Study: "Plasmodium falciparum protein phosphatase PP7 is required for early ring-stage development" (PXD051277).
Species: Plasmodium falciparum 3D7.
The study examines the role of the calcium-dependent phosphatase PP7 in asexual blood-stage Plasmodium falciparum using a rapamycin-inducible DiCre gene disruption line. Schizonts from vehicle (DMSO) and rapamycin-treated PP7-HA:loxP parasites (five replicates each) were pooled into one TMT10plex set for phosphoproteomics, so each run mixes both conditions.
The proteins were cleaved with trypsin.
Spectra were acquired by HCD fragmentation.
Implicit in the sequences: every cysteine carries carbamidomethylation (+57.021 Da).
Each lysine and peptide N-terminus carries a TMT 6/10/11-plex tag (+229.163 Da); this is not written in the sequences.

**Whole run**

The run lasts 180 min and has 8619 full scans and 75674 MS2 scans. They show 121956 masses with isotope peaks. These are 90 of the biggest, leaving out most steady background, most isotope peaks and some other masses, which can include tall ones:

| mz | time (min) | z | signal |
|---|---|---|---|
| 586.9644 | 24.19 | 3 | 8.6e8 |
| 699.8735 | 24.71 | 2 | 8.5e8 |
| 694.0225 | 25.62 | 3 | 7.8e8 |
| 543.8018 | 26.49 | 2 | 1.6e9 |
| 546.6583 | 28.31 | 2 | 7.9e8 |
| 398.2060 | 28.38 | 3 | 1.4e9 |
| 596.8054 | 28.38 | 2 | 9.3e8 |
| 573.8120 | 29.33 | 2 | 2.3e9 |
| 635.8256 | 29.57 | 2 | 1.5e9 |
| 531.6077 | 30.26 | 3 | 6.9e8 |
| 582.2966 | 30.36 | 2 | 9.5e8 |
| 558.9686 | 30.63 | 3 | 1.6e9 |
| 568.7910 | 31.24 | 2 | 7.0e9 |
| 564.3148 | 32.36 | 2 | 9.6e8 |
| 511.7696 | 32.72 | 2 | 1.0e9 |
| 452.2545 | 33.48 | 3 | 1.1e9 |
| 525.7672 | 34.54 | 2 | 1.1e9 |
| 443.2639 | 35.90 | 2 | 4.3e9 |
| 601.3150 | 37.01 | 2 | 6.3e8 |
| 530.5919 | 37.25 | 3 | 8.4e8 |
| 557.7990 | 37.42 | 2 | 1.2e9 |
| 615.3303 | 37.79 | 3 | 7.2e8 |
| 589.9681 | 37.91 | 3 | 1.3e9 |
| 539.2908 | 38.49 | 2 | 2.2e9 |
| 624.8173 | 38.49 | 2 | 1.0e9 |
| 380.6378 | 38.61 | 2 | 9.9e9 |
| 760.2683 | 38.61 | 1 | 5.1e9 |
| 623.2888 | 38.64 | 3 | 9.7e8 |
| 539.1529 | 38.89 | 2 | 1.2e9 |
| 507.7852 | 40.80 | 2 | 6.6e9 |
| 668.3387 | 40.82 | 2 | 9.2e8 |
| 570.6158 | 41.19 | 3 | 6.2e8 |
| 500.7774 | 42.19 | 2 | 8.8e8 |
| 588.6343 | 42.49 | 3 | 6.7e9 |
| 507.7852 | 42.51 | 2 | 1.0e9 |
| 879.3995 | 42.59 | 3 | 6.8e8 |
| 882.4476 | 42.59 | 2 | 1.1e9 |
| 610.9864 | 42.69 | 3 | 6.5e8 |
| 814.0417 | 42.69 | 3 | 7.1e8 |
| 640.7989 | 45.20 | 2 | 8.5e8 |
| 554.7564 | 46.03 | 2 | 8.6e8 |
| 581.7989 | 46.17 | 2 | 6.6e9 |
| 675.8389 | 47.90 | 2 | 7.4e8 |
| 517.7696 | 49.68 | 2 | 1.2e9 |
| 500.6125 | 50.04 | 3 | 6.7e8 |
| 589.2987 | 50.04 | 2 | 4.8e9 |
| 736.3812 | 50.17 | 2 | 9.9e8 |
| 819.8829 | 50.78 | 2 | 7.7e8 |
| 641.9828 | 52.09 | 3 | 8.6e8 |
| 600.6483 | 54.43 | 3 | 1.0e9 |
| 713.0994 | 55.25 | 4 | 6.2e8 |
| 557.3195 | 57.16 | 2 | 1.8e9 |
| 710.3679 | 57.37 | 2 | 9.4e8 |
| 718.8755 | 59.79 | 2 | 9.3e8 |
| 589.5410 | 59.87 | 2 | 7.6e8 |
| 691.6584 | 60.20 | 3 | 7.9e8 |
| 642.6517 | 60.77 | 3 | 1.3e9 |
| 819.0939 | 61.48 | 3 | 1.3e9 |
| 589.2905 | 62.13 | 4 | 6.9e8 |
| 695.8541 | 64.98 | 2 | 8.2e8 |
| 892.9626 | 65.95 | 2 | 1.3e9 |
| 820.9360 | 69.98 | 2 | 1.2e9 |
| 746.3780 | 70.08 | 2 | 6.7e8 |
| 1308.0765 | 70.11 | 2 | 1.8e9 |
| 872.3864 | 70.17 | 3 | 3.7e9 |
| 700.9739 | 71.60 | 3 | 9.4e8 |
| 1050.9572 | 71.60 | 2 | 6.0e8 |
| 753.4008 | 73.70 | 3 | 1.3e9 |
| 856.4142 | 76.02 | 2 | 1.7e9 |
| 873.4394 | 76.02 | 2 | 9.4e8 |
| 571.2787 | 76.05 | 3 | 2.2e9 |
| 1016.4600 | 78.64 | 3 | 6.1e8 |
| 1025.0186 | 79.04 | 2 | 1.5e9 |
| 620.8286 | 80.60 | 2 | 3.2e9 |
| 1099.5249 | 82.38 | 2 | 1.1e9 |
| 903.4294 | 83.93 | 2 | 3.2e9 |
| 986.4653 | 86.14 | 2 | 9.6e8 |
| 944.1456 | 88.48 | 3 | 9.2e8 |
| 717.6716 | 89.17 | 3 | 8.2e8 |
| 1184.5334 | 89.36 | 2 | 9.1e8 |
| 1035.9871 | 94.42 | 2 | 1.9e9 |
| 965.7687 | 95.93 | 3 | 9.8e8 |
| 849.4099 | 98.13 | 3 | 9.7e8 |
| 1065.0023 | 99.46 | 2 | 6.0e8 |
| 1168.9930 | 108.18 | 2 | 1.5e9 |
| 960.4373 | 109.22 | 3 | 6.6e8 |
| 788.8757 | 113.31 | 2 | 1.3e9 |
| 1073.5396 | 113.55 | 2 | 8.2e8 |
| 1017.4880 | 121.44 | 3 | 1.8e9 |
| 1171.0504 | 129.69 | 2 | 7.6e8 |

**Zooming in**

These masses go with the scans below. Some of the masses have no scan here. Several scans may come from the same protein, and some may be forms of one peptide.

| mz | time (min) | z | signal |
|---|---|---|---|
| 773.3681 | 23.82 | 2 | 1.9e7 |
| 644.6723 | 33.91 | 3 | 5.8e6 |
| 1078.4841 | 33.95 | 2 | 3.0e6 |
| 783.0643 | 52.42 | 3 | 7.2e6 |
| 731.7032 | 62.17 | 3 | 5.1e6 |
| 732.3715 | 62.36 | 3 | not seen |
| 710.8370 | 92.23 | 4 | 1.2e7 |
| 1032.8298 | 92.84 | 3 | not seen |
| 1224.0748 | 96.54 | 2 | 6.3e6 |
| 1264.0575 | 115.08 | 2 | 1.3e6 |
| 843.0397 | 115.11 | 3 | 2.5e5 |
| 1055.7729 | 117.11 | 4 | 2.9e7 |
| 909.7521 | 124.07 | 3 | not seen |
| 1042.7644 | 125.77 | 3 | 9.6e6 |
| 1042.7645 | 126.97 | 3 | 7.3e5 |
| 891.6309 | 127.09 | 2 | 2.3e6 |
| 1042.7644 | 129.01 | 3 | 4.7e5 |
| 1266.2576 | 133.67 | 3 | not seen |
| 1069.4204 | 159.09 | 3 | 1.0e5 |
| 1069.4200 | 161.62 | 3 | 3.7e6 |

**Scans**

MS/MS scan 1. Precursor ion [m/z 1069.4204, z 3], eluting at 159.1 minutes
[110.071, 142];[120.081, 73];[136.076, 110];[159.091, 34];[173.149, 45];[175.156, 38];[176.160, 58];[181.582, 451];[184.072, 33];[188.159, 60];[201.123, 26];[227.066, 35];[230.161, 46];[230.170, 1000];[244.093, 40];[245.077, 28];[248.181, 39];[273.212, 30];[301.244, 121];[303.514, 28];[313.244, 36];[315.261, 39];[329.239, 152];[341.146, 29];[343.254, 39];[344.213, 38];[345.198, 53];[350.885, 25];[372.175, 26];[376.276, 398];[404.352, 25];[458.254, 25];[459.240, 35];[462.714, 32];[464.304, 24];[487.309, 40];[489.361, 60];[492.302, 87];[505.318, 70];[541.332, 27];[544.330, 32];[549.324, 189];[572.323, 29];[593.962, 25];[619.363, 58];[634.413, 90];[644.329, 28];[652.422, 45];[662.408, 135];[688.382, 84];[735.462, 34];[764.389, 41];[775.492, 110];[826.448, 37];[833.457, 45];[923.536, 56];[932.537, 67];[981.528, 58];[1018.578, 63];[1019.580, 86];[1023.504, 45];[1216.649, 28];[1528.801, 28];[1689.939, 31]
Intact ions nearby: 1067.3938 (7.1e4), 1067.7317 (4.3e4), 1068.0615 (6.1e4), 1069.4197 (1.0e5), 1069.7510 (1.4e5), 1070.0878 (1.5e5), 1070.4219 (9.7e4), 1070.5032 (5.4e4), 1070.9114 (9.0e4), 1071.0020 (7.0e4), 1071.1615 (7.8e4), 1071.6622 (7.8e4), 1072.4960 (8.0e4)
Fragment annotation: 376.276 = y1 +K, 505.318 = y2 +E, 619.363 = y3 +N, 329.239 = b1 +V, 492.302 = b2 +Y, 549.324 = b3 +G, 662.408 = b4 +I, 775.492 = b5 +L, 1018.578 = b7 +QD, 487.309 = y2-18, 688.382 = y4-98, 301.244 = a1, 464.304 = a2, 634.413 = a4, 110.071 = imm(H), 136.076 = imm(Y), 230.170 = intact tag
Putative peptide: VYGILQDYNS(ph)DS(ph)NES(ph)EHS(ph)NEK, probability 30%; else VYGILQDY(ph)NSDS(ph)NES(ph)EHS(ph)NEK, probability 25%; else VYGILQDY(ph)NS(ph)DSNES(ph)EHS(ph)NEK, probability 25%; else VYGILQDY(ph)NS(ph)DS(ph)NESEHS(ph)NEK, probability 15%
The doubt is over which residue is modified.

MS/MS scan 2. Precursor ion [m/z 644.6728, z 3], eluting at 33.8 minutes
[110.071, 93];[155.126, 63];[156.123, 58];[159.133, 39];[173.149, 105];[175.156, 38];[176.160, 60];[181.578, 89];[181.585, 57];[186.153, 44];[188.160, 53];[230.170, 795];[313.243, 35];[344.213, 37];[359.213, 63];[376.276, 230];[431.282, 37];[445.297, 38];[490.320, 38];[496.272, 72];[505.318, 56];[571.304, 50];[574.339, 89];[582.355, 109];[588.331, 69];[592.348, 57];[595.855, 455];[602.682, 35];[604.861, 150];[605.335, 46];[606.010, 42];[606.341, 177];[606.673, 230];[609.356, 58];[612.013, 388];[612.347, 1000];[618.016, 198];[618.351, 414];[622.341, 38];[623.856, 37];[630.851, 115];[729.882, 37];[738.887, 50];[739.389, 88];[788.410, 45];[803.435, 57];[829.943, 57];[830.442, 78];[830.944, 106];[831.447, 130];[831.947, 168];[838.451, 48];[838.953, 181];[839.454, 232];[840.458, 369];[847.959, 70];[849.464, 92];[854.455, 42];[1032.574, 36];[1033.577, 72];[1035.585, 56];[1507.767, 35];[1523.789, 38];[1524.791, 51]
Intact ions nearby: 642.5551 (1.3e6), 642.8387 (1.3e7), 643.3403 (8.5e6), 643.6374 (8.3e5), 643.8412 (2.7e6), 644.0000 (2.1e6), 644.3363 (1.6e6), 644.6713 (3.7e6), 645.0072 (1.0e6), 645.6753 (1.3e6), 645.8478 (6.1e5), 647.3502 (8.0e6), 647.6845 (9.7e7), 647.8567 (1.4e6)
Fragment annotation: 376.276 = y1 +K, 505.318 = y2 +E, 588.331 = b3 +SRD, 788.410 = b5 +AE, 630.851 = b7^2+ +KD, 574.339 = y3-98, 623.856 = y7-98^2+, 571.304 = b3-17, 622.341 = b7-17^2+, 729.882 = b9-98^2+, 612.013 = precursor-98^3+, 230.170 = intact tag
Putative peptide: SRDAEKDS(ph)EK, probability 90%

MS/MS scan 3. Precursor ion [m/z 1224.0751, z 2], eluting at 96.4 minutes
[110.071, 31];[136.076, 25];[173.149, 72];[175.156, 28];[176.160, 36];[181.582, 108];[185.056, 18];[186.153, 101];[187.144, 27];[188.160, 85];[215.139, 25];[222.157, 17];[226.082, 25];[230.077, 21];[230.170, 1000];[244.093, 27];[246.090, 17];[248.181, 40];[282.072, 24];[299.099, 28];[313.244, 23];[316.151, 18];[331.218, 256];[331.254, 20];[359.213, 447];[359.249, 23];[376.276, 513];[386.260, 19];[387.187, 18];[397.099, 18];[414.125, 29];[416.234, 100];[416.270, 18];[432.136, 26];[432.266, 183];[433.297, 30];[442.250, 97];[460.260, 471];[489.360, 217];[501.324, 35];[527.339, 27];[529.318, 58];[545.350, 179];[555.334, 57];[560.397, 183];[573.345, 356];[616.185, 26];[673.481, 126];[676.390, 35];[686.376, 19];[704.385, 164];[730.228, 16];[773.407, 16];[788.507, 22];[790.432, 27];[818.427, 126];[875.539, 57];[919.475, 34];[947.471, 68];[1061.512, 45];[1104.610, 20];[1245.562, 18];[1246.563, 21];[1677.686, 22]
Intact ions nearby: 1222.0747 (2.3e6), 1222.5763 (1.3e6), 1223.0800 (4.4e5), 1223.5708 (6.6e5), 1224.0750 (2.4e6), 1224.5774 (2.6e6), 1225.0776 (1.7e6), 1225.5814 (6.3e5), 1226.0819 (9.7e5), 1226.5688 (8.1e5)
Fragment annotation: 376.276 = y1 +K, 489.360 = y2 +I, 560.397 = y3 +A, 673.481 = y4 +I, 788.507 = y5 +D, 875.539 = y6 +S, 1104.610 = y8 +ND, 359.213 = b1 +E, 460.260 = b2 +T, 573.345 = b3 +L, 704.385 = b4 +M, 818.427 = b5 +N, 947.471 = b6 +E, 1061.512 = b7 +N, 359.249 = y1-17, 442.250 = b2-18, 555.334 = b3-18, 686.376 = b4-18, 1245.562 = b9-98, 331.218 = a1, 432.266 = a2, 545.350 = a3, 676.390 = a4, 790.432 = a5, 919.475 = a6, 187.144 = internal TL-28, 215.139 = internal TL, 226.082 = internal NE-18, 230.077 = internal DN, 244.093 = internal NE, 246.090 = internal MN, 316.151 = internal SDI, 387.187 = internal SDIA, 432.136 = internal DNDS, 230.170 = intact tag, 1246.563 = b9-98 isotope
Putative peptide: ETLMNENS(ph)DNDSDIAIK, probability 99%

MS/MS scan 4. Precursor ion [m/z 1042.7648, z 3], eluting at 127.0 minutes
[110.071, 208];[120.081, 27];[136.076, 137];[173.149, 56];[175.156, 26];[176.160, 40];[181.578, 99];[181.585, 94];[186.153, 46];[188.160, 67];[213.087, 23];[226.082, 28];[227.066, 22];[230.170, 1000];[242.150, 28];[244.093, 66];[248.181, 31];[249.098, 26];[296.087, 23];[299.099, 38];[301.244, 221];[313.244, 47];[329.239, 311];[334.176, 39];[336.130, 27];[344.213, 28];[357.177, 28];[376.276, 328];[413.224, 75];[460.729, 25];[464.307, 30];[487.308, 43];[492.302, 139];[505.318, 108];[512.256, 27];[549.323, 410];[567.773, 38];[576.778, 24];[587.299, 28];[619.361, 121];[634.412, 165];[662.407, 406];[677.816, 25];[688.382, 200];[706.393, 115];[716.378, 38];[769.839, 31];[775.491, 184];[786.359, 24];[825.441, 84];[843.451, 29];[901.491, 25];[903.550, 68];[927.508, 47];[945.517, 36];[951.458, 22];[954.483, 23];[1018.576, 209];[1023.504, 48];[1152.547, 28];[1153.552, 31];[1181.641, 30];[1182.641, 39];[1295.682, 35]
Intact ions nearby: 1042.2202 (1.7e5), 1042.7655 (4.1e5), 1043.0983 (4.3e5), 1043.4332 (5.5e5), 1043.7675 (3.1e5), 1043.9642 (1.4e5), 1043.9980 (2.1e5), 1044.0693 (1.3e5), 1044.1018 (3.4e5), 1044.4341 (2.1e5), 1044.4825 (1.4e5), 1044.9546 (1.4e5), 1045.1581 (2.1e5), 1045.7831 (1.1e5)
Fragment annotation: 376.276 = y1 +K, 505.318 = y2 +E, 619.361 = y3 +N, 786.359 = y4 +S(ph), 329.239 = b1 +V, 492.302 = b2 +Y, 549.323 = b3 +G, 662.407 = b4 +I, 775.491 = b5 +L, 903.550 = b6 +Q, 1018.576 = b7 +D, 1181.641 = b8 +Y, 1295.682 = b9 +N, 487.308 = y2-18, 688.382 = y4-98, 825.441 = y5-98, 413.224 = y5-98^2+, 954.483 = y6-98, 301.244 = a1, 464.307 = a2, 634.412 = a4, 242.150 = internal LQ, 244.093 = internal QD, 334.176 = internal YGI, 357.177 = internal LQD, 110.071 = imm(H), 136.076 = imm(Y), 230.170 = intact tag, 1182.641 = b8 isotope
Putative peptide: VYGILQDYNSDS(ph)NES(ph)EHS(ph)NEK, probability 35%; else VYGILQDYNS(ph)DSNES(ph)EHS(ph)NEK, probability 30%; else VYGILQDYNS(ph)DS(ph)NESEHS(ph)NEK, probability 30%
The doubt is over which residue is modified.

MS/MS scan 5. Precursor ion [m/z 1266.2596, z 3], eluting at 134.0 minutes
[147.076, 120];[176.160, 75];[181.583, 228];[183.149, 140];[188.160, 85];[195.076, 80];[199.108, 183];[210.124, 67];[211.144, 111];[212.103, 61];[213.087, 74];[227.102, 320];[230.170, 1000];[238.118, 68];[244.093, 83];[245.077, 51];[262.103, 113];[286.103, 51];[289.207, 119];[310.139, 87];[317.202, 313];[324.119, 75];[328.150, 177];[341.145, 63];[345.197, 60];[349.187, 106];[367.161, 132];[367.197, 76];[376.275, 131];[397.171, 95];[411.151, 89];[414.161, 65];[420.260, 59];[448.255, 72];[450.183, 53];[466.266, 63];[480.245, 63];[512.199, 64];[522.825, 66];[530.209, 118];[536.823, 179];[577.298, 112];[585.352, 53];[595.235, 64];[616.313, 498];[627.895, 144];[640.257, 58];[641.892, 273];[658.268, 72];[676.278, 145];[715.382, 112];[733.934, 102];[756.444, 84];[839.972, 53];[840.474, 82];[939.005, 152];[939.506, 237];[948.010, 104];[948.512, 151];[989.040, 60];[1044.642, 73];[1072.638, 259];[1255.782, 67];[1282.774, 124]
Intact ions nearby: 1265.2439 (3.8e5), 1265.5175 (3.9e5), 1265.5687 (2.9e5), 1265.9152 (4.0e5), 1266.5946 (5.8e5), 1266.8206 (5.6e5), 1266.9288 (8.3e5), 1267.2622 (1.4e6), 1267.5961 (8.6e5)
Fragment annotation: no assignments
Putative peptide: unknown

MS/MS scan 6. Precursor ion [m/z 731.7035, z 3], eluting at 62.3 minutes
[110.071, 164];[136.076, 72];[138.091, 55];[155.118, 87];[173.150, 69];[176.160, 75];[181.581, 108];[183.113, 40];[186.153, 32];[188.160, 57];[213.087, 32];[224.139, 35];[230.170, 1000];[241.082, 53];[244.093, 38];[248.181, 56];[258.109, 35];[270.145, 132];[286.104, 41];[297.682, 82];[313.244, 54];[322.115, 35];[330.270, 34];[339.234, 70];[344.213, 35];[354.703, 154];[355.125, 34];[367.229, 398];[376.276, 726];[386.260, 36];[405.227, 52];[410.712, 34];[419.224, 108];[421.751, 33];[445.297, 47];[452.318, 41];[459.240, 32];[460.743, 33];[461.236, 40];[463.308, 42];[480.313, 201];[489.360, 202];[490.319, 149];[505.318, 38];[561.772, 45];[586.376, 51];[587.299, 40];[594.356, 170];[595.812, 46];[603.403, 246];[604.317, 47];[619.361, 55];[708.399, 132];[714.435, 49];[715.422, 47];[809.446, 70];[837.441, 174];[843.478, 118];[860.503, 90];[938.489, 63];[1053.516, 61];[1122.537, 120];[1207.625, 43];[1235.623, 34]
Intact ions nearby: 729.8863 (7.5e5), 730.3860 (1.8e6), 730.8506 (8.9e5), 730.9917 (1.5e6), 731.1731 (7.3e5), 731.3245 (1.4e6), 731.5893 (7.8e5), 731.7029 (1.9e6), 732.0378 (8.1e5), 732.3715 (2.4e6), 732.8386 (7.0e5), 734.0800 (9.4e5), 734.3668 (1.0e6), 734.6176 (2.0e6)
Fragment annotation: 376.276 = y1 +K, 489.360 = y2 +L, 603.403 = y3 +N, 860.503 = y5 +QE, 367.229 = b1 +H, 480.313 = b2 +I, 594.356 = b3 +N, 297.682 = b3^2+, 708.399 = b4 +N, 354.703 = b4^2+, 837.441 = b5 +E, 419.224 = b5^2+, 938.489 = b6 +T, 1053.516 = b7 +D, 586.376 = y3-17, 714.435 = y4-18, 715.422 = y4-17, 843.478 = y5-17, 421.751 = y5-18^2+, 410.712 = b5-17^2+, 460.743 = b6-18^2+, 461.236 = b6-17^2+, 1122.537 = b8-98, 561.772 = b8-98^2+, 1235.623 = b9-98, 339.234 = a1, 452.318 = a2, 809.446 = a5, 244.093 = internal NE, 258.109 = internal QE, 110.071 = imm(H), 230.170 = intact tag
Putative peptide: HINNETDS(ph)IQENLK, probability 95%

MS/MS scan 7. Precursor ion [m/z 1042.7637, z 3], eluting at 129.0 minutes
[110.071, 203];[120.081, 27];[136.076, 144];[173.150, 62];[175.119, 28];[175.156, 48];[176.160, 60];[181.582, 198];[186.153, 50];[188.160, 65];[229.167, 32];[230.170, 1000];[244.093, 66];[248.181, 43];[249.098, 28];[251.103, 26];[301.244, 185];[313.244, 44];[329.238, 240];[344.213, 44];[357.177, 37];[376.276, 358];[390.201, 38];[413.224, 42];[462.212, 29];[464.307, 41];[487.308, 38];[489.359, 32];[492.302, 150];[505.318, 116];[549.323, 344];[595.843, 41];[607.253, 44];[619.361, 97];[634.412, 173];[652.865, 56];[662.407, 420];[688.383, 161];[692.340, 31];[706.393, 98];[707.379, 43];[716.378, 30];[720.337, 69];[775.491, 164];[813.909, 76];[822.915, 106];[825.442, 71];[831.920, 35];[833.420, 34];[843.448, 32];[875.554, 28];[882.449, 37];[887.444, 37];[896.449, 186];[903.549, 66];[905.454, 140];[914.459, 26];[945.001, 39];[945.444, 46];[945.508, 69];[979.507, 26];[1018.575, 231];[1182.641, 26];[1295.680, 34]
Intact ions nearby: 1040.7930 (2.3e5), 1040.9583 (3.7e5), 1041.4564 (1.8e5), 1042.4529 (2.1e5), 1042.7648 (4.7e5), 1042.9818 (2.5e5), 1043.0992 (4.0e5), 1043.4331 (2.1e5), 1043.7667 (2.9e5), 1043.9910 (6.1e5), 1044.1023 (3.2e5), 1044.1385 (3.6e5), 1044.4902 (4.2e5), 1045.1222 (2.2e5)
Fragment annotation: 376.276 = y1 +K, 505.318 = y2 +E, 619.361 = y3 +N, 462.212 = y5^2+ +HS(ph), 329.238 = b1 +V, 492.302 = b2 +Y, 549.323 = b3 +G, 662.407 = b4 +I, 775.491 = b5 +L, 903.549 = b6 +Q, 1018.575 = b7 +D, 1295.680 = b9 +YN, 487.308 = y2-18, 688.383 = y4-98, 825.442 = y5-98, 413.224 = y5-98^2+, 301.244 = a1, 464.307 = a2, 634.412 = a4, 875.554 = a6, 244.093 = internal QD, 357.177 = internal LQD, 110.071 = imm(H), 136.076 = imm(Y), 230.170 = intact tag
Putative peptide: VYGILQDYNSDS(ph)NES(ph)EHS(ph)NEK, probability 30%; else VYGILQDYNS(ph)DSNES(ph)EHS(ph)NEK, probability 25%; else VYGILQDYNS(ph)DS(ph)NESEHS(ph)NEK, probability 25%
The doubt is over which residue is modified.

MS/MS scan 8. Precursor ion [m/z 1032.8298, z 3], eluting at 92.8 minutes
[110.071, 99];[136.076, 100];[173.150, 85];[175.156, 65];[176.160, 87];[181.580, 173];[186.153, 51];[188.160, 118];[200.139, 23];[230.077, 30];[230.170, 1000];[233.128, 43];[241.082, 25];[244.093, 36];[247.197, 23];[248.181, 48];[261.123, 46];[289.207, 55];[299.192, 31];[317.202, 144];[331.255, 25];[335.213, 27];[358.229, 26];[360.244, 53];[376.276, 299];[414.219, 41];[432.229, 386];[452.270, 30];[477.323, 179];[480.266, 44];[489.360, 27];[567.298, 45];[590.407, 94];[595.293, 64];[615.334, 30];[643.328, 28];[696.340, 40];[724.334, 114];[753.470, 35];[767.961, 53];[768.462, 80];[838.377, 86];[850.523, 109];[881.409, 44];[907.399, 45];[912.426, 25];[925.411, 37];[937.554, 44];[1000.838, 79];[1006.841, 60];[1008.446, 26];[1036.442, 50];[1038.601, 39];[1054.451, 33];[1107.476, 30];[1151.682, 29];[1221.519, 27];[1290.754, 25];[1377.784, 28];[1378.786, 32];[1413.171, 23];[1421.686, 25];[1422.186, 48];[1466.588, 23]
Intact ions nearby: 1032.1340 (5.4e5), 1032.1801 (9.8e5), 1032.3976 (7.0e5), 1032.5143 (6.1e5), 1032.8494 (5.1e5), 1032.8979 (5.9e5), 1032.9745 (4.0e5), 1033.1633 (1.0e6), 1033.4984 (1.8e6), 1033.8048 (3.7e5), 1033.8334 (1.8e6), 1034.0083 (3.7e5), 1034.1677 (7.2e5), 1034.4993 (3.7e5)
Fragment annotation: no assignments
Putative peptide: no reliable match

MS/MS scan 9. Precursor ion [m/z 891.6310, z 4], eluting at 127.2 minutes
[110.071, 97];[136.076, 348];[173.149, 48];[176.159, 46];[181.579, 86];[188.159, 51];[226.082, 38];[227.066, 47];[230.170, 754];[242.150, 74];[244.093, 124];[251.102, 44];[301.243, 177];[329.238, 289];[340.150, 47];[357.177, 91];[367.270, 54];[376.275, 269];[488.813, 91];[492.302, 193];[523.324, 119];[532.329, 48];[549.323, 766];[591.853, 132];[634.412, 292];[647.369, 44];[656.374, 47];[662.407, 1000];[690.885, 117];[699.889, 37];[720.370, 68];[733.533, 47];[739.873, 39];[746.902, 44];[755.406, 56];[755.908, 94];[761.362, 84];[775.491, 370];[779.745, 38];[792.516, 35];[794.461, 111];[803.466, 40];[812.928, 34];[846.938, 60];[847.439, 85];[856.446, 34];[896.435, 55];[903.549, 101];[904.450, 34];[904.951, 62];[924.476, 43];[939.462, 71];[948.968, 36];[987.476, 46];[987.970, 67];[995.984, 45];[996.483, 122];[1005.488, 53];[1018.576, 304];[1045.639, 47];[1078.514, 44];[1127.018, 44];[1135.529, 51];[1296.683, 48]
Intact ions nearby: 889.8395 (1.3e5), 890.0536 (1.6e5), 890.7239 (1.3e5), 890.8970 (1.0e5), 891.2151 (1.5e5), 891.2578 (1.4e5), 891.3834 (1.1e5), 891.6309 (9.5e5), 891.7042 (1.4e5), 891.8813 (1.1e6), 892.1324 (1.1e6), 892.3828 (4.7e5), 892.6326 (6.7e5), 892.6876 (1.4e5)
Fragment annotation: 376.275 = y1 +K, 733.533 = y2 +K, 367.270 = y2^2+, 488.813 = y4^2+ +NE, 329.238 = b1 +V, 492.302 = b2 +Y, 549.323 = b3 +G, 662.407 = b4 +I, 775.491 = b5 +L, 903.549 = b6 +Q, 1018.576 = b7 +D, 1045.639 = y5-98, 523.324 = y5-98^2+, 591.853 = y6-98^2+, 656.374 = y7-98^2+, 739.873 = y8-98^2+, 301.243 = a1, 634.412 = a4, 242.150 = internal LQ, 244.093 = internal QD, 357.177 = internal LQD, 110.071 = imm(H), 136.076 = imm(Y), 230.170 = intact tag
Putative peptide: VYGILQDYNS(ph)DS(ph)NES(ph)EHS(ph)NEKK, probability 35%; else VYGILQDY(ph)NS(ph)DS(ph)NESEHS(ph)NEKK, probability 20%; else VYGILQDY(ph)NSDS(ph)NES(ph)EHS(ph)NEKK, probability 20%; else VYGILQDY(ph)NS(ph)DSNES(ph)EHS(ph)NEKK, probability 20%
The doubt is over which residue is modified.

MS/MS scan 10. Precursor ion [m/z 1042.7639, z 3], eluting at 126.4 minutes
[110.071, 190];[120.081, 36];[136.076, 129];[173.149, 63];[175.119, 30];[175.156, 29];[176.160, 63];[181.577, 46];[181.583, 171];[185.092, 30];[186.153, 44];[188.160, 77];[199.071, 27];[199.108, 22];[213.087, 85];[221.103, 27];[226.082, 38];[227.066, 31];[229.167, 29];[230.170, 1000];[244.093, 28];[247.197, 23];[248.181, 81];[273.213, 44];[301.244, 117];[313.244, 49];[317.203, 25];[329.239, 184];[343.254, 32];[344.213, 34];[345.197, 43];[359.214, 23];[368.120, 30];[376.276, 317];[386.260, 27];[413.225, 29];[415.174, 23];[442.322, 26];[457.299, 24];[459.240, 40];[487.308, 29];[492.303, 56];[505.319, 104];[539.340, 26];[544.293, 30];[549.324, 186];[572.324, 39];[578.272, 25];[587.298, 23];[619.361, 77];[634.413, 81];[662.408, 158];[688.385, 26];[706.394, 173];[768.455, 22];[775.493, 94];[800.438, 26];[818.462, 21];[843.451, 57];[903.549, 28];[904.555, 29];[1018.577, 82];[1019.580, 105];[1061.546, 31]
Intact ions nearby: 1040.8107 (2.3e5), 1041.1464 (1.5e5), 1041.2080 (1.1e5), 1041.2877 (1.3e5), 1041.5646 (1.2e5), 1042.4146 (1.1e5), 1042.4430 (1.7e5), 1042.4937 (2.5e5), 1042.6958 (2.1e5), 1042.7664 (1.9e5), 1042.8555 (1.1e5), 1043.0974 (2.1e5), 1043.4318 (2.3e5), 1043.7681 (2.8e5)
Fragment annotation: 376.276 = y1 +K, 505.319 = y2 +E, 619.361 = y3 +N, 706.394 = y4 +S, 843.451 = y5 +H, 329.239 = b1 +V, 492.303 = b2 +Y, 549.324 = b3 +G, 662.408 = b4 +I, 775.493 = b5 +L, 903.549 = b6 +Q, 1018.577 = b7 +D, 487.308 = y2-18, 688.385 = y4-18, 413.225 = y5-18^2+, 301.244 = a1, 634.413 = a4, 244.093 = internal QD, 110.071 = imm(H), 136.076 = imm(Y), 230.170 = intact tag, 904.555 = b6 isotope
Putative peptide: VYGILQDYNS(ph)DS(ph)NES(ph)EHSNEK, probability 25%; else VYGILQDY(ph)NSDS(ph)NES(ph)EHSNEK, probability 25%; else VYGILQDY(ph)NS(ph)DS(ph)NESEHSNEK, probability 20%; else VYGILQDY(ph)NS(ph)DSNES(ph)EHSNEK, probability 20%
The doubt is over which residue is modified.

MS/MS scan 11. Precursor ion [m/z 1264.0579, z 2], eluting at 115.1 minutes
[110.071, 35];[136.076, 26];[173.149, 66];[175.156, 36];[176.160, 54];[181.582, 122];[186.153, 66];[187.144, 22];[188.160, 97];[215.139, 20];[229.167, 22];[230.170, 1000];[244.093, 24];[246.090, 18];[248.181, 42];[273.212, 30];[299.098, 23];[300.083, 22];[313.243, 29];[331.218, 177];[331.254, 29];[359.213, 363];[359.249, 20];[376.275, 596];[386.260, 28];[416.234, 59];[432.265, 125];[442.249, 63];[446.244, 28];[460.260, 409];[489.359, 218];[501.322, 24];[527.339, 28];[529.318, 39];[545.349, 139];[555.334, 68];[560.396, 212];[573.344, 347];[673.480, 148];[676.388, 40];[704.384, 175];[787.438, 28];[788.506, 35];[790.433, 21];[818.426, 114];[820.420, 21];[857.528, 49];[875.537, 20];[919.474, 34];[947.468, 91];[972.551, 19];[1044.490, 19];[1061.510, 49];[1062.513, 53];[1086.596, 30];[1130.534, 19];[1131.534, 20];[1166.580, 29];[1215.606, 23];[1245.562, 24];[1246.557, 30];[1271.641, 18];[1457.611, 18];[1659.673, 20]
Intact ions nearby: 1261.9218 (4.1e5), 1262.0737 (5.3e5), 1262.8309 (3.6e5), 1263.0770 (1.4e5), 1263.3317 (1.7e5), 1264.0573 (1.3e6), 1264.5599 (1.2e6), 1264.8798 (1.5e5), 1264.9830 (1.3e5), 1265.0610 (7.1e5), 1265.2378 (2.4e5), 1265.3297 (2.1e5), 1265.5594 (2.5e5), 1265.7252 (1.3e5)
Compared with scan 3, this peptide measures about 79.97 Da heavier. Recurring here: scan 3's b5, b6, b7, y1, y2, y3, y4 and y5.
Fragment annotation: 376.275 = y1 +K, 489.359 = y2 +I, 560.396 = y3 +A, 673.480 = y4 +I, 788.506 = y5 +D, 359.213 = b1 +E, 460.260 = b2 +T, 573.344 = b3 +L, 704.384 = b4 +M, 818.426 = b5 +N, 947.468 = b6 +E, 1061.510 = b7 +N, 359.249 = y1-17, 857.528 = y6-98, 972.551 = y7-98, 1086.596 = y8-98, 442.249 = b2-18, 555.334 = b3-18, 1044.490 = b7-17, 1130.534 = b8-98, 1245.562 = b9-98, 331.218 = a1, 432.265 = a2, 545.349 = a3, 676.388 = a4, 790.433 = a5, 919.474 = a6, 187.144 = internal TL-28, 215.139 = internal TL, 244.093 = internal NE, 246.090 = internal MN, 230.170 = intact tag, 1062.513 = b7 isotope, 1131.534 = b8-98 isotope, 1246.557 = b9-98 isotope
Putative peptide: ETLMNENS(ph)DNDS(ph)DIAIK, probability 99%

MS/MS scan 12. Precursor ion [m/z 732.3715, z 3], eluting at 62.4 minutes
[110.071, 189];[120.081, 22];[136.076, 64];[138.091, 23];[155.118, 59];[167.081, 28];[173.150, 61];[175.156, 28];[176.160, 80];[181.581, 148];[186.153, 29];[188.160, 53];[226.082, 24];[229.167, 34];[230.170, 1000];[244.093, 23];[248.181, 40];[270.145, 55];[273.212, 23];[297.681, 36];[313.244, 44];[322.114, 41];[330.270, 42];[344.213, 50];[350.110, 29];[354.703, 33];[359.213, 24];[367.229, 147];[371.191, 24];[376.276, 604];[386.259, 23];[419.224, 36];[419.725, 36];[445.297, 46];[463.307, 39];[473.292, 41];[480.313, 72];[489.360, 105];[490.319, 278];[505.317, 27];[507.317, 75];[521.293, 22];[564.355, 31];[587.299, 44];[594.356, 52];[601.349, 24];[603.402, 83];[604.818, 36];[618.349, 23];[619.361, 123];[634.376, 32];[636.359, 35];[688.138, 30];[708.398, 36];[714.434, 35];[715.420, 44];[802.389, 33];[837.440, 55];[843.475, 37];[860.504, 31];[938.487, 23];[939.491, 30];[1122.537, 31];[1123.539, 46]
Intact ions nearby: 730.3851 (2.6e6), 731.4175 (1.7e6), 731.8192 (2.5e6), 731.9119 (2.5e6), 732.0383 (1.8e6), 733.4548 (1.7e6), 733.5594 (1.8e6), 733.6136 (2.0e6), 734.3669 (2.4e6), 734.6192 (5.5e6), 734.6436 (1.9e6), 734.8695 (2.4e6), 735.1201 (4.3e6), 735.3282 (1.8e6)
Fragment annotation: 376.276 = y1 +K, 489.360 = y2 +L, 603.402 = y3 +N, 860.504 = y5 +QE, 367.229 = b1 +H, 480.313 = b2 +I, 594.356 = b3 +N, 297.681 = b3^2+, 708.398 = b4 +N, 354.703 = b4^2+, 837.440 = b5 +E, 419.224 = b5^2+, 938.487 = b6 +T, 714.434 = y4-18, 715.420 = y4-17, 843.475 = y5-17, 1122.537 = b8-98, 371.191 = internal IQE, 110.071 = imm(H), 230.170 = intact tag, 419.725 = b5^2+ isotope, 939.491 = b6 isotope, 1123.539 = b8-98 isotope
Putative peptide: HINNETDS(ph)IQENLK via the M+2 peak, probability 90%; else HINNET(ph)DSIQENLK via the M+2 peak, probability 5%
The doubt is over which residue is modified.

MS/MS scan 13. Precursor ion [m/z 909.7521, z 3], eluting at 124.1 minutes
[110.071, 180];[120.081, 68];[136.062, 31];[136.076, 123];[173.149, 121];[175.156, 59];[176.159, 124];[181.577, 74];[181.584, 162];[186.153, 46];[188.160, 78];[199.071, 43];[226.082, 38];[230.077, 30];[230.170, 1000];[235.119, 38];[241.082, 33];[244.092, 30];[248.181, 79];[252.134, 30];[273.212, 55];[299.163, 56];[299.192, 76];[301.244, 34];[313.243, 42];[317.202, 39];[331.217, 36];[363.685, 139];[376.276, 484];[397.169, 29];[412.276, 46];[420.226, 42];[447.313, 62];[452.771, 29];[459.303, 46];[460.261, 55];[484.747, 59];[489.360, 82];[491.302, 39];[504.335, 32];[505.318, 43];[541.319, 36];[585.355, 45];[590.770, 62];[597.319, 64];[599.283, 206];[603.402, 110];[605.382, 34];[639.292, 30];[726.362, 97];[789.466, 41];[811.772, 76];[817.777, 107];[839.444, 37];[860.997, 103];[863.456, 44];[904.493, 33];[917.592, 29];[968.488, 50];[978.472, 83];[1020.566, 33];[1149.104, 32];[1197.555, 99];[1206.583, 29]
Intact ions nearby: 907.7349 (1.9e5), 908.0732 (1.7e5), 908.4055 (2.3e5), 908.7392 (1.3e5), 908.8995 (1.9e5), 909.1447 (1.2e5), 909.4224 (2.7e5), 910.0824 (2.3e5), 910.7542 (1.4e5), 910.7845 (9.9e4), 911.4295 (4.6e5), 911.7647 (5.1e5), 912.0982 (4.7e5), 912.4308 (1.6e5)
Fragment annotation: 376.276 = y1 +K, 489.360 = y2 +I, 603.402 = y3 +N, 331.217 = b1 +T, 460.261 = b2 +E, 597.319 = b3 +H, 299.163 = b3^2+, 726.362 = b4 +E, 363.685 = b4^2+, 839.444 = b5 +L, 420.226 = b5^2+, 968.488 = b6 +E, 484.747 = b6^2+, 1197.555 = b8 +ND, 599.283 = b8^2+, 590.770 = b8-17^2+, 110.071 = imm(H), 230.170 = intact tag
Putative peptide: TEHELENDILS(ph)S(ph)S(ph)SINIK, probability 25%; else TEHELENDILS(ph)S(ph)SS(ph)INIK, probability 25%; else TEHELENDILS(ph)SS(ph)S(ph)INIK, probability 20%; else TEHELENDILSS(ph)S(ph)S(ph)INIK, probability 20%
The doubt is over which residue is modified.

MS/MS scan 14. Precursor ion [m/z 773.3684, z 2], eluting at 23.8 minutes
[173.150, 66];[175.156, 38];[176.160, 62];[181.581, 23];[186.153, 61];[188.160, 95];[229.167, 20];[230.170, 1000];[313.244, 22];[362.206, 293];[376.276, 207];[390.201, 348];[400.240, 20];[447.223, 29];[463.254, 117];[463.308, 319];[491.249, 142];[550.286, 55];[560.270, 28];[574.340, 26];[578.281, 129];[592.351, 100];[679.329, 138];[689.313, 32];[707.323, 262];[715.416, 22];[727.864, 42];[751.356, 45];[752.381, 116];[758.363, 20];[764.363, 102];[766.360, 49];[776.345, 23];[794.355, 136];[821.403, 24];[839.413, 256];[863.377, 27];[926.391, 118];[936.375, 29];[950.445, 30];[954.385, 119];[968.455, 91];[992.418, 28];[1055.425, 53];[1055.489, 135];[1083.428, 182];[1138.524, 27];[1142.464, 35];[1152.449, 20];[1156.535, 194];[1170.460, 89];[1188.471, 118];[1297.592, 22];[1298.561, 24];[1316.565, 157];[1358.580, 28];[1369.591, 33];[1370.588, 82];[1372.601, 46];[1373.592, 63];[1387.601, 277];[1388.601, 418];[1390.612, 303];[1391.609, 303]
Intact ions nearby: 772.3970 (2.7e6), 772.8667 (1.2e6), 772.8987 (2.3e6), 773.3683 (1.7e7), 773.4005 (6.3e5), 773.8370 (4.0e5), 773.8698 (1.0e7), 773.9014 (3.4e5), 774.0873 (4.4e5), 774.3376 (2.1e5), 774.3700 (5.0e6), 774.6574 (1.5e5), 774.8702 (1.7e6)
Fragment annotation: 376.276 = y1 +K, 463.308 = y2 +S, 592.351 = y3 +E, 752.381 = y4 +C, 839.413 = y5 +S, 968.455 = y6 +E, 1055.489 = y7 +S, 1156.535 = y8 +T, 390.201 = b1 +C, 491.249 = b2 +T, 578.281 = b3 +S, 707.323 = b4 +E, 794.355 = b5 +S, 954.385 = b6 +C, 1083.428 = b7 +E, 1170.460 = b8 +S, 574.340 = y3-18, 821.403 = y5-18, 950.445 = y6-18, 1138.524 = y8-18, 560.270 = b3-18, 689.313 = b4-18, 776.345 = b5-18, 936.375 = b6-18, 1152.449 = b8-18, 362.206 = a1, 463.254 = a2, 550.286 = a3, 679.329 = a4, 766.360 = a5, 926.391 = a6, 1142.464 = a8, 764.363 = precursor-18^2+, 230.170 = intact tag
Putative peptide: CTSESCESK, probability 99%

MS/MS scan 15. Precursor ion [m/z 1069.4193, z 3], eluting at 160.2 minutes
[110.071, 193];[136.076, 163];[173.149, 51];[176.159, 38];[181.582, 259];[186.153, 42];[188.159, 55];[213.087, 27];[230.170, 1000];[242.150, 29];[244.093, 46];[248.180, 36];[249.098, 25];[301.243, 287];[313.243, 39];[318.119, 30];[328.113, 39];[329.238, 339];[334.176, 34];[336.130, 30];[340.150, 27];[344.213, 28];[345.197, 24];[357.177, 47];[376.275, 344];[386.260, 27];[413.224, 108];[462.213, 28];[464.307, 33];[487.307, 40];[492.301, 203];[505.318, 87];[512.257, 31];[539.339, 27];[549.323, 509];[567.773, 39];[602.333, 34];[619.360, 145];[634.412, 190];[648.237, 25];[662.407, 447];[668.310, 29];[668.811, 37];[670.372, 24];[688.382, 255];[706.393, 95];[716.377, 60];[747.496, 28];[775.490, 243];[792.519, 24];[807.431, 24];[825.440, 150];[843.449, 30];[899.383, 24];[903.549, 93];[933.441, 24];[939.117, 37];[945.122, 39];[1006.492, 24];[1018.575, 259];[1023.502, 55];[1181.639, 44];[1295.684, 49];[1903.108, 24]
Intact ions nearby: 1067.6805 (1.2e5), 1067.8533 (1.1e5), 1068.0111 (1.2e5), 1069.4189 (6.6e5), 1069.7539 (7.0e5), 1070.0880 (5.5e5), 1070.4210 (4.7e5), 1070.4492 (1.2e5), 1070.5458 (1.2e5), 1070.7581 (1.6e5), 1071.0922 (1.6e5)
Fragment annotation: 376.275 = y1 +K, 505.318 = y2 +E, 619.360 = y3 +N, 462.213 = y5^2+ +HS(ph), 329.238 = b1 +V, 492.301 = b2 +Y, 549.323 = b3 +G, 662.407 = b4 +I, 775.490 = b5 +L, 903.549 = b6 +Q, 1018.575 = b7 +D, 1181.639 = b8 +Y, 1295.684 = b9 +N, 487.307 = y2-18, 602.333 = y3-17, 688.382 = y4-98, 825.440 = y5-98, 413.224 = y5-98^2+, 301.243 = a1, 464.307 = a2, 634.412 = a4, 747.496 = a5, 242.150 = internal LQ, 244.093 = internal QD, 334.176 = internal YGI, 357.177 = internal LQD, 110.071 = imm(H), 136.076 = imm(Y), 230.170 = intact tag
Putative peptide: VYGILQDYNS(ph)DS(ph)NES(ph)EHS(ph)NEK, probability 90%

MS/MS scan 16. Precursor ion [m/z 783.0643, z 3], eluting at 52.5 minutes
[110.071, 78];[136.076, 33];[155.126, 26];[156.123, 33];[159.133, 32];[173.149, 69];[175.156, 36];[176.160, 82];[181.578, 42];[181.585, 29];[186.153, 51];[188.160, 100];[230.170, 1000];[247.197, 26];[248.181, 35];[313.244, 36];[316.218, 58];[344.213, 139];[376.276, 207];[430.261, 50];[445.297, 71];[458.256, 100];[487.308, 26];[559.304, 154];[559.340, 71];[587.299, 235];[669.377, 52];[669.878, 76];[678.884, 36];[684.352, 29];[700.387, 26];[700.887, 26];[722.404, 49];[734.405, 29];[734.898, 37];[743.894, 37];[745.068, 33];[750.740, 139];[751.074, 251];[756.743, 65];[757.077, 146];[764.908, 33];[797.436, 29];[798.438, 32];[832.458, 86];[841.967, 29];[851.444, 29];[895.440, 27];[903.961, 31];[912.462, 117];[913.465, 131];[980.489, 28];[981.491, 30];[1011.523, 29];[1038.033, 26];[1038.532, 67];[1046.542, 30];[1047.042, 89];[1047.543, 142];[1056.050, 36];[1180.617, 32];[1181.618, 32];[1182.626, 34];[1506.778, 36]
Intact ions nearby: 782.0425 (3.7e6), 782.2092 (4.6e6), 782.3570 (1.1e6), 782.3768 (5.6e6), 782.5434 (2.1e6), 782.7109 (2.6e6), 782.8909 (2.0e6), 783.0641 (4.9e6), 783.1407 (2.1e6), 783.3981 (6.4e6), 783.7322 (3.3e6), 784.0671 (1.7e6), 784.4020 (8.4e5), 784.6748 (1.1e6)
Fragment annotation: 376.276 = y1 +K, 344.213 = b1 +N, 458.256 = b2 +N, 587.299 = b3 +E, 684.352 = b4 +P, 797.436 = b5 +I, 912.462 = b6 +D, 445.297 = y2-98, 559.340 = y3-98, 722.404 = y4-98, 851.444 = y5-98, 980.489 = y6-98, 669.377 = y7-98^2+, 895.440 = b6-17, 316.218 = a1, 430.261 = a2, 559.304 = a3, 136.076 = imm(Y), 230.170 = intact tag, 669.878 = y7-98^2+ isotope, 913.465 = b6 isotope, 981.491 = y6-98 isotope
Putative peptide: NNEPIDKEEYNS(ph)K, probability 99%

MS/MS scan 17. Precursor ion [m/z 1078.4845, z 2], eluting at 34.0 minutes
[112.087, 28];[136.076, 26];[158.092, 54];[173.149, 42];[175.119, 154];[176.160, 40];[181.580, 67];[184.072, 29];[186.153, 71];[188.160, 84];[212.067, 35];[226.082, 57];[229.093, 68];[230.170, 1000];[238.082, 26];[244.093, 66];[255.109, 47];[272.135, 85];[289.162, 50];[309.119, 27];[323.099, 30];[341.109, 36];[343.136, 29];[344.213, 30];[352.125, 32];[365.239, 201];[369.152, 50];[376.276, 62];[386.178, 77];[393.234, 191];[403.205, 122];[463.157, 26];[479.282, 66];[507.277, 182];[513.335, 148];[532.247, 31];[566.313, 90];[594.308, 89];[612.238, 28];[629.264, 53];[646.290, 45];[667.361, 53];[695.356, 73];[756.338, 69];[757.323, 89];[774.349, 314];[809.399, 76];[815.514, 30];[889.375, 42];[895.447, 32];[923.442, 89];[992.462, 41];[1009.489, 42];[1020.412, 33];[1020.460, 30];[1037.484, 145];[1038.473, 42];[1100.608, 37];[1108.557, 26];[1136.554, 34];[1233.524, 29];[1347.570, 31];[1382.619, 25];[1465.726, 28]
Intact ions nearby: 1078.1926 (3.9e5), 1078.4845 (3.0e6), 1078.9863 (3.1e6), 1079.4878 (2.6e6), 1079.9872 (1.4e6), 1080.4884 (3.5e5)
Fragment annotation: 175.119 = y1 +R, 289.162 = y2 +N, 403.205 = y3 +N, 532.247 = y4 +E, 646.290 = y5 +N, 774.349 = y6 +Q, 889.375 = y7 +D, 1020.412 = y8 +M, 1233.524 = y10 +NV, 1347.570 = y11 +N, 393.234 = b1 +Y, 507.277 = b2 +N, 594.308 = b3 +S, 695.356 = b4 +T, 809.399 = b5 +N, 923.442 = b6 +N, 1037.484 = b7 +N, 1136.554 = b8 +V, 1382.619 = b10 +MD, 158.092 = y1-17, 272.135 = y2-17, 386.178 = y3-17, 629.264 = y5-17, 756.338 = y6-18, 757.323 = y6-17, 1020.460 = b7-17, 365.239 = a1, 479.282 = a2, 566.313 = a3, 667.361 = a4, 895.447 = a6, 1009.489 = a7, 1108.557 = a8, 229.093 = internal NN, 244.093 = internal DQ, 343.136 = internal NNN, 112.087 = imm(R-17), 136.076 = imm(Y), 230.170 = intact tag
Putative peptide: YNSTNNNVMDQNENNR, probability 99%

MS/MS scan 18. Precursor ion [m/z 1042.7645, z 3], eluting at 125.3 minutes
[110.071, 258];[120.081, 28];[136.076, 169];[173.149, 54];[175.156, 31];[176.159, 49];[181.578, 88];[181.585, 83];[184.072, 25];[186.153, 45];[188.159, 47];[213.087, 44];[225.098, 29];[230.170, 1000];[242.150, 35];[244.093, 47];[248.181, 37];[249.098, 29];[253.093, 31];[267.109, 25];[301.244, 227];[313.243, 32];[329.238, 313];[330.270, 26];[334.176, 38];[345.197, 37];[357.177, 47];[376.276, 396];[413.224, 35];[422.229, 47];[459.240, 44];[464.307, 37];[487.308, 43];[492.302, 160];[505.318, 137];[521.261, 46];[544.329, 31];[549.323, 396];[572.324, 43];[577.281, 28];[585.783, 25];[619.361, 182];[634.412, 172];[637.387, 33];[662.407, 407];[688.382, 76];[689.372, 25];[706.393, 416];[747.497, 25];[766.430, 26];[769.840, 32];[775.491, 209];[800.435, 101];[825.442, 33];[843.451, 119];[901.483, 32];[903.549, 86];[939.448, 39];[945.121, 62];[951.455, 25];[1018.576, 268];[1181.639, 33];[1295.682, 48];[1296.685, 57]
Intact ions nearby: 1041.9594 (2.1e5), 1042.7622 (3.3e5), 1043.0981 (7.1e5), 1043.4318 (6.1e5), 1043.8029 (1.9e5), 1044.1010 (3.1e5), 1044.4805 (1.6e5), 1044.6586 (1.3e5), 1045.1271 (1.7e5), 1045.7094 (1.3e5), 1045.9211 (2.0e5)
Compared with scan 15, this peptide measures about 79.96 Da lighter. Recurring here: that scan's b5, b6, b7, b8, b9, y1, y2 and y3. Moved by the same mass, divided by the ion's charge: scan 15's y5^2+ to 422.229.
Fragment annotation: 376.276 = y1 +K, 505.318 = y2 +E, 619.361 = y3 +N, 706.393 = y4 +S, 843.451 = y5 +H, 422.229 = y5^2+, 329.238 = b1 +V, 492.302 = b2 +Y, 549.323 = b3 +G, 662.407 = b4 +I, 775.491 = b5 +L, 903.549 = b6 +Q, 1018.576 = b7 +D, 1181.639 = b8 +Y, 1295.682 = b9 +N, 487.308 = y2-18, 688.382 = y4-18, 689.372 = y4-17, 825.442 = y5-18, 413.224 = y5-18^2+, 521.261 = y7-98^2+, 585.783 = y8-98^2+, 301.244 = a1, 464.307 = a2, 634.412 = a4, 747.497 = a5, 225.098 = internal HS, 242.150 = internal LQ, 244.093 = internal QD, 249.098 = internal EH-18, 267.109 = internal EH, 334.176 = internal YGI, 357.177 = internal LQD, 110.071 = imm(H), 136.076 = imm(Y), 230.170 = intact tag, 1296.685 = b9 isotope
Putative peptide: VYGILQDYNS(ph)DS(ph)NES(ph)EHSNEK, probability 90%

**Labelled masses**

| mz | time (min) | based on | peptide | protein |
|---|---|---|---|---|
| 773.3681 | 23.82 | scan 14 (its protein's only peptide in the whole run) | CTSESCESK | PMIII (rests on one peptide) |
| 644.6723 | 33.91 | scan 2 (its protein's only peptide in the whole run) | SRDAEKDS(ph)EK | ATPase, putative (Q8IIN7) (rests on one peptide) |
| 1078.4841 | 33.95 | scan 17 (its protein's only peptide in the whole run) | YNSTNNNVMDQNENNR | Uncharacterized protein (Q8IC37) (rests on one peptide) |
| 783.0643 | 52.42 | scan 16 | NNEPIDKEEYNS(ph)K | Peptidyl-prolyl cis-trans isomerase (Q8I2K8) |
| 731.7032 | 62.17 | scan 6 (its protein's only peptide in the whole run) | HINNETDS(ph)IQENLK | SNARE protein, putative (C0H5C6) (rests on one peptide) |
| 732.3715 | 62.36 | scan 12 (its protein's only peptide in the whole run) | HINNETDS(ph)IQENLK via the M+2 peak (site uncertain) | SNARE protein, putative (C0H5C6) (rests on one peptide) |
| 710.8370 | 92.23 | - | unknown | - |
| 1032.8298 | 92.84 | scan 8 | unknown | - |
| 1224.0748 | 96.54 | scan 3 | ETLMNENS(ph)DNDSDIAIK | Peptidyl-prolyl cis-trans isomerase (Q8I2K8) |
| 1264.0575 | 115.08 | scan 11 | ETLMNENS(ph)DNDS(ph)DIAIK | Peptidyl-prolyl cis-trans isomerase (Q8I2K8) |
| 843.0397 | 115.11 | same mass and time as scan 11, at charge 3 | ETLMNENS(ph)DNDS(ph)DIAIK | Peptidyl-prolyl cis-trans isomerase (Q8I2K8) |
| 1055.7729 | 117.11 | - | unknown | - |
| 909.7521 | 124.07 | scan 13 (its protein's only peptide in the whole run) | TEHELENDILS(ph)S(ph)S(ph)SINIK (site uncertain) | ATPase, putative (Q8IIN7) (rests on one peptide) |
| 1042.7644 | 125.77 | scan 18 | VYGILQDYNS(ph)DS(ph)NES(ph)EHSNEK | Peptidyl-prolyl cis-trans isomerase (Q8I2K8) |
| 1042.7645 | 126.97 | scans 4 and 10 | VYGILQDYNSDS(ph)NES(ph)EHS(ph)NEK (site uncertain) | Peptidyl-prolyl cis-trans isomerase (Q8I2K8) |
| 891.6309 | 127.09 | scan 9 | VYGILQDYNS(ph)DS(ph)NES(ph)EHS(ph)NEKK (site uncertain) | Peptidyl-prolyl cis-trans isomerase (Q8I2K8) |
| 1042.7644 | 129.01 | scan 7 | VYGILQDYNSDS(ph)NES(ph)EHS(ph)NEK (site uncertain) | Peptidyl-prolyl cis-trans isomerase (Q8I2K8) |
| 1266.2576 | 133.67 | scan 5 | unknown | - |
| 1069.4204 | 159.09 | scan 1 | VYGILQDYNS(ph)DS(ph)NES(ph)EHS(ph)NEK (site uncertain) | Peptidyl-prolyl cis-trans isomerase (Q8I2K8) |
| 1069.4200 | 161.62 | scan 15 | VYGILQDYNS(ph)DS(ph)NES(ph)EHS(ph)NEK | Peptidyl-prolyl cis-trans isomerase (Q8I2K8) |

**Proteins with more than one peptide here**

- Scans 1, 3, 4, 7, 9, 10, 11, 15, 16 and 18: 4 peptides of Peptidyl-prolyl cis-trans isomerase (PF3D7_0930600.1, Q8I2K8). These scans cover residues 226-247, 420-436 and 575-587 of its 609 residues.
- Scans 2 and 13: 2 peptides of ATPase, putative (PF3D7_1112600, Q8IIN7). These scans cover residues 34-43 and 120-137 of its 707 residues.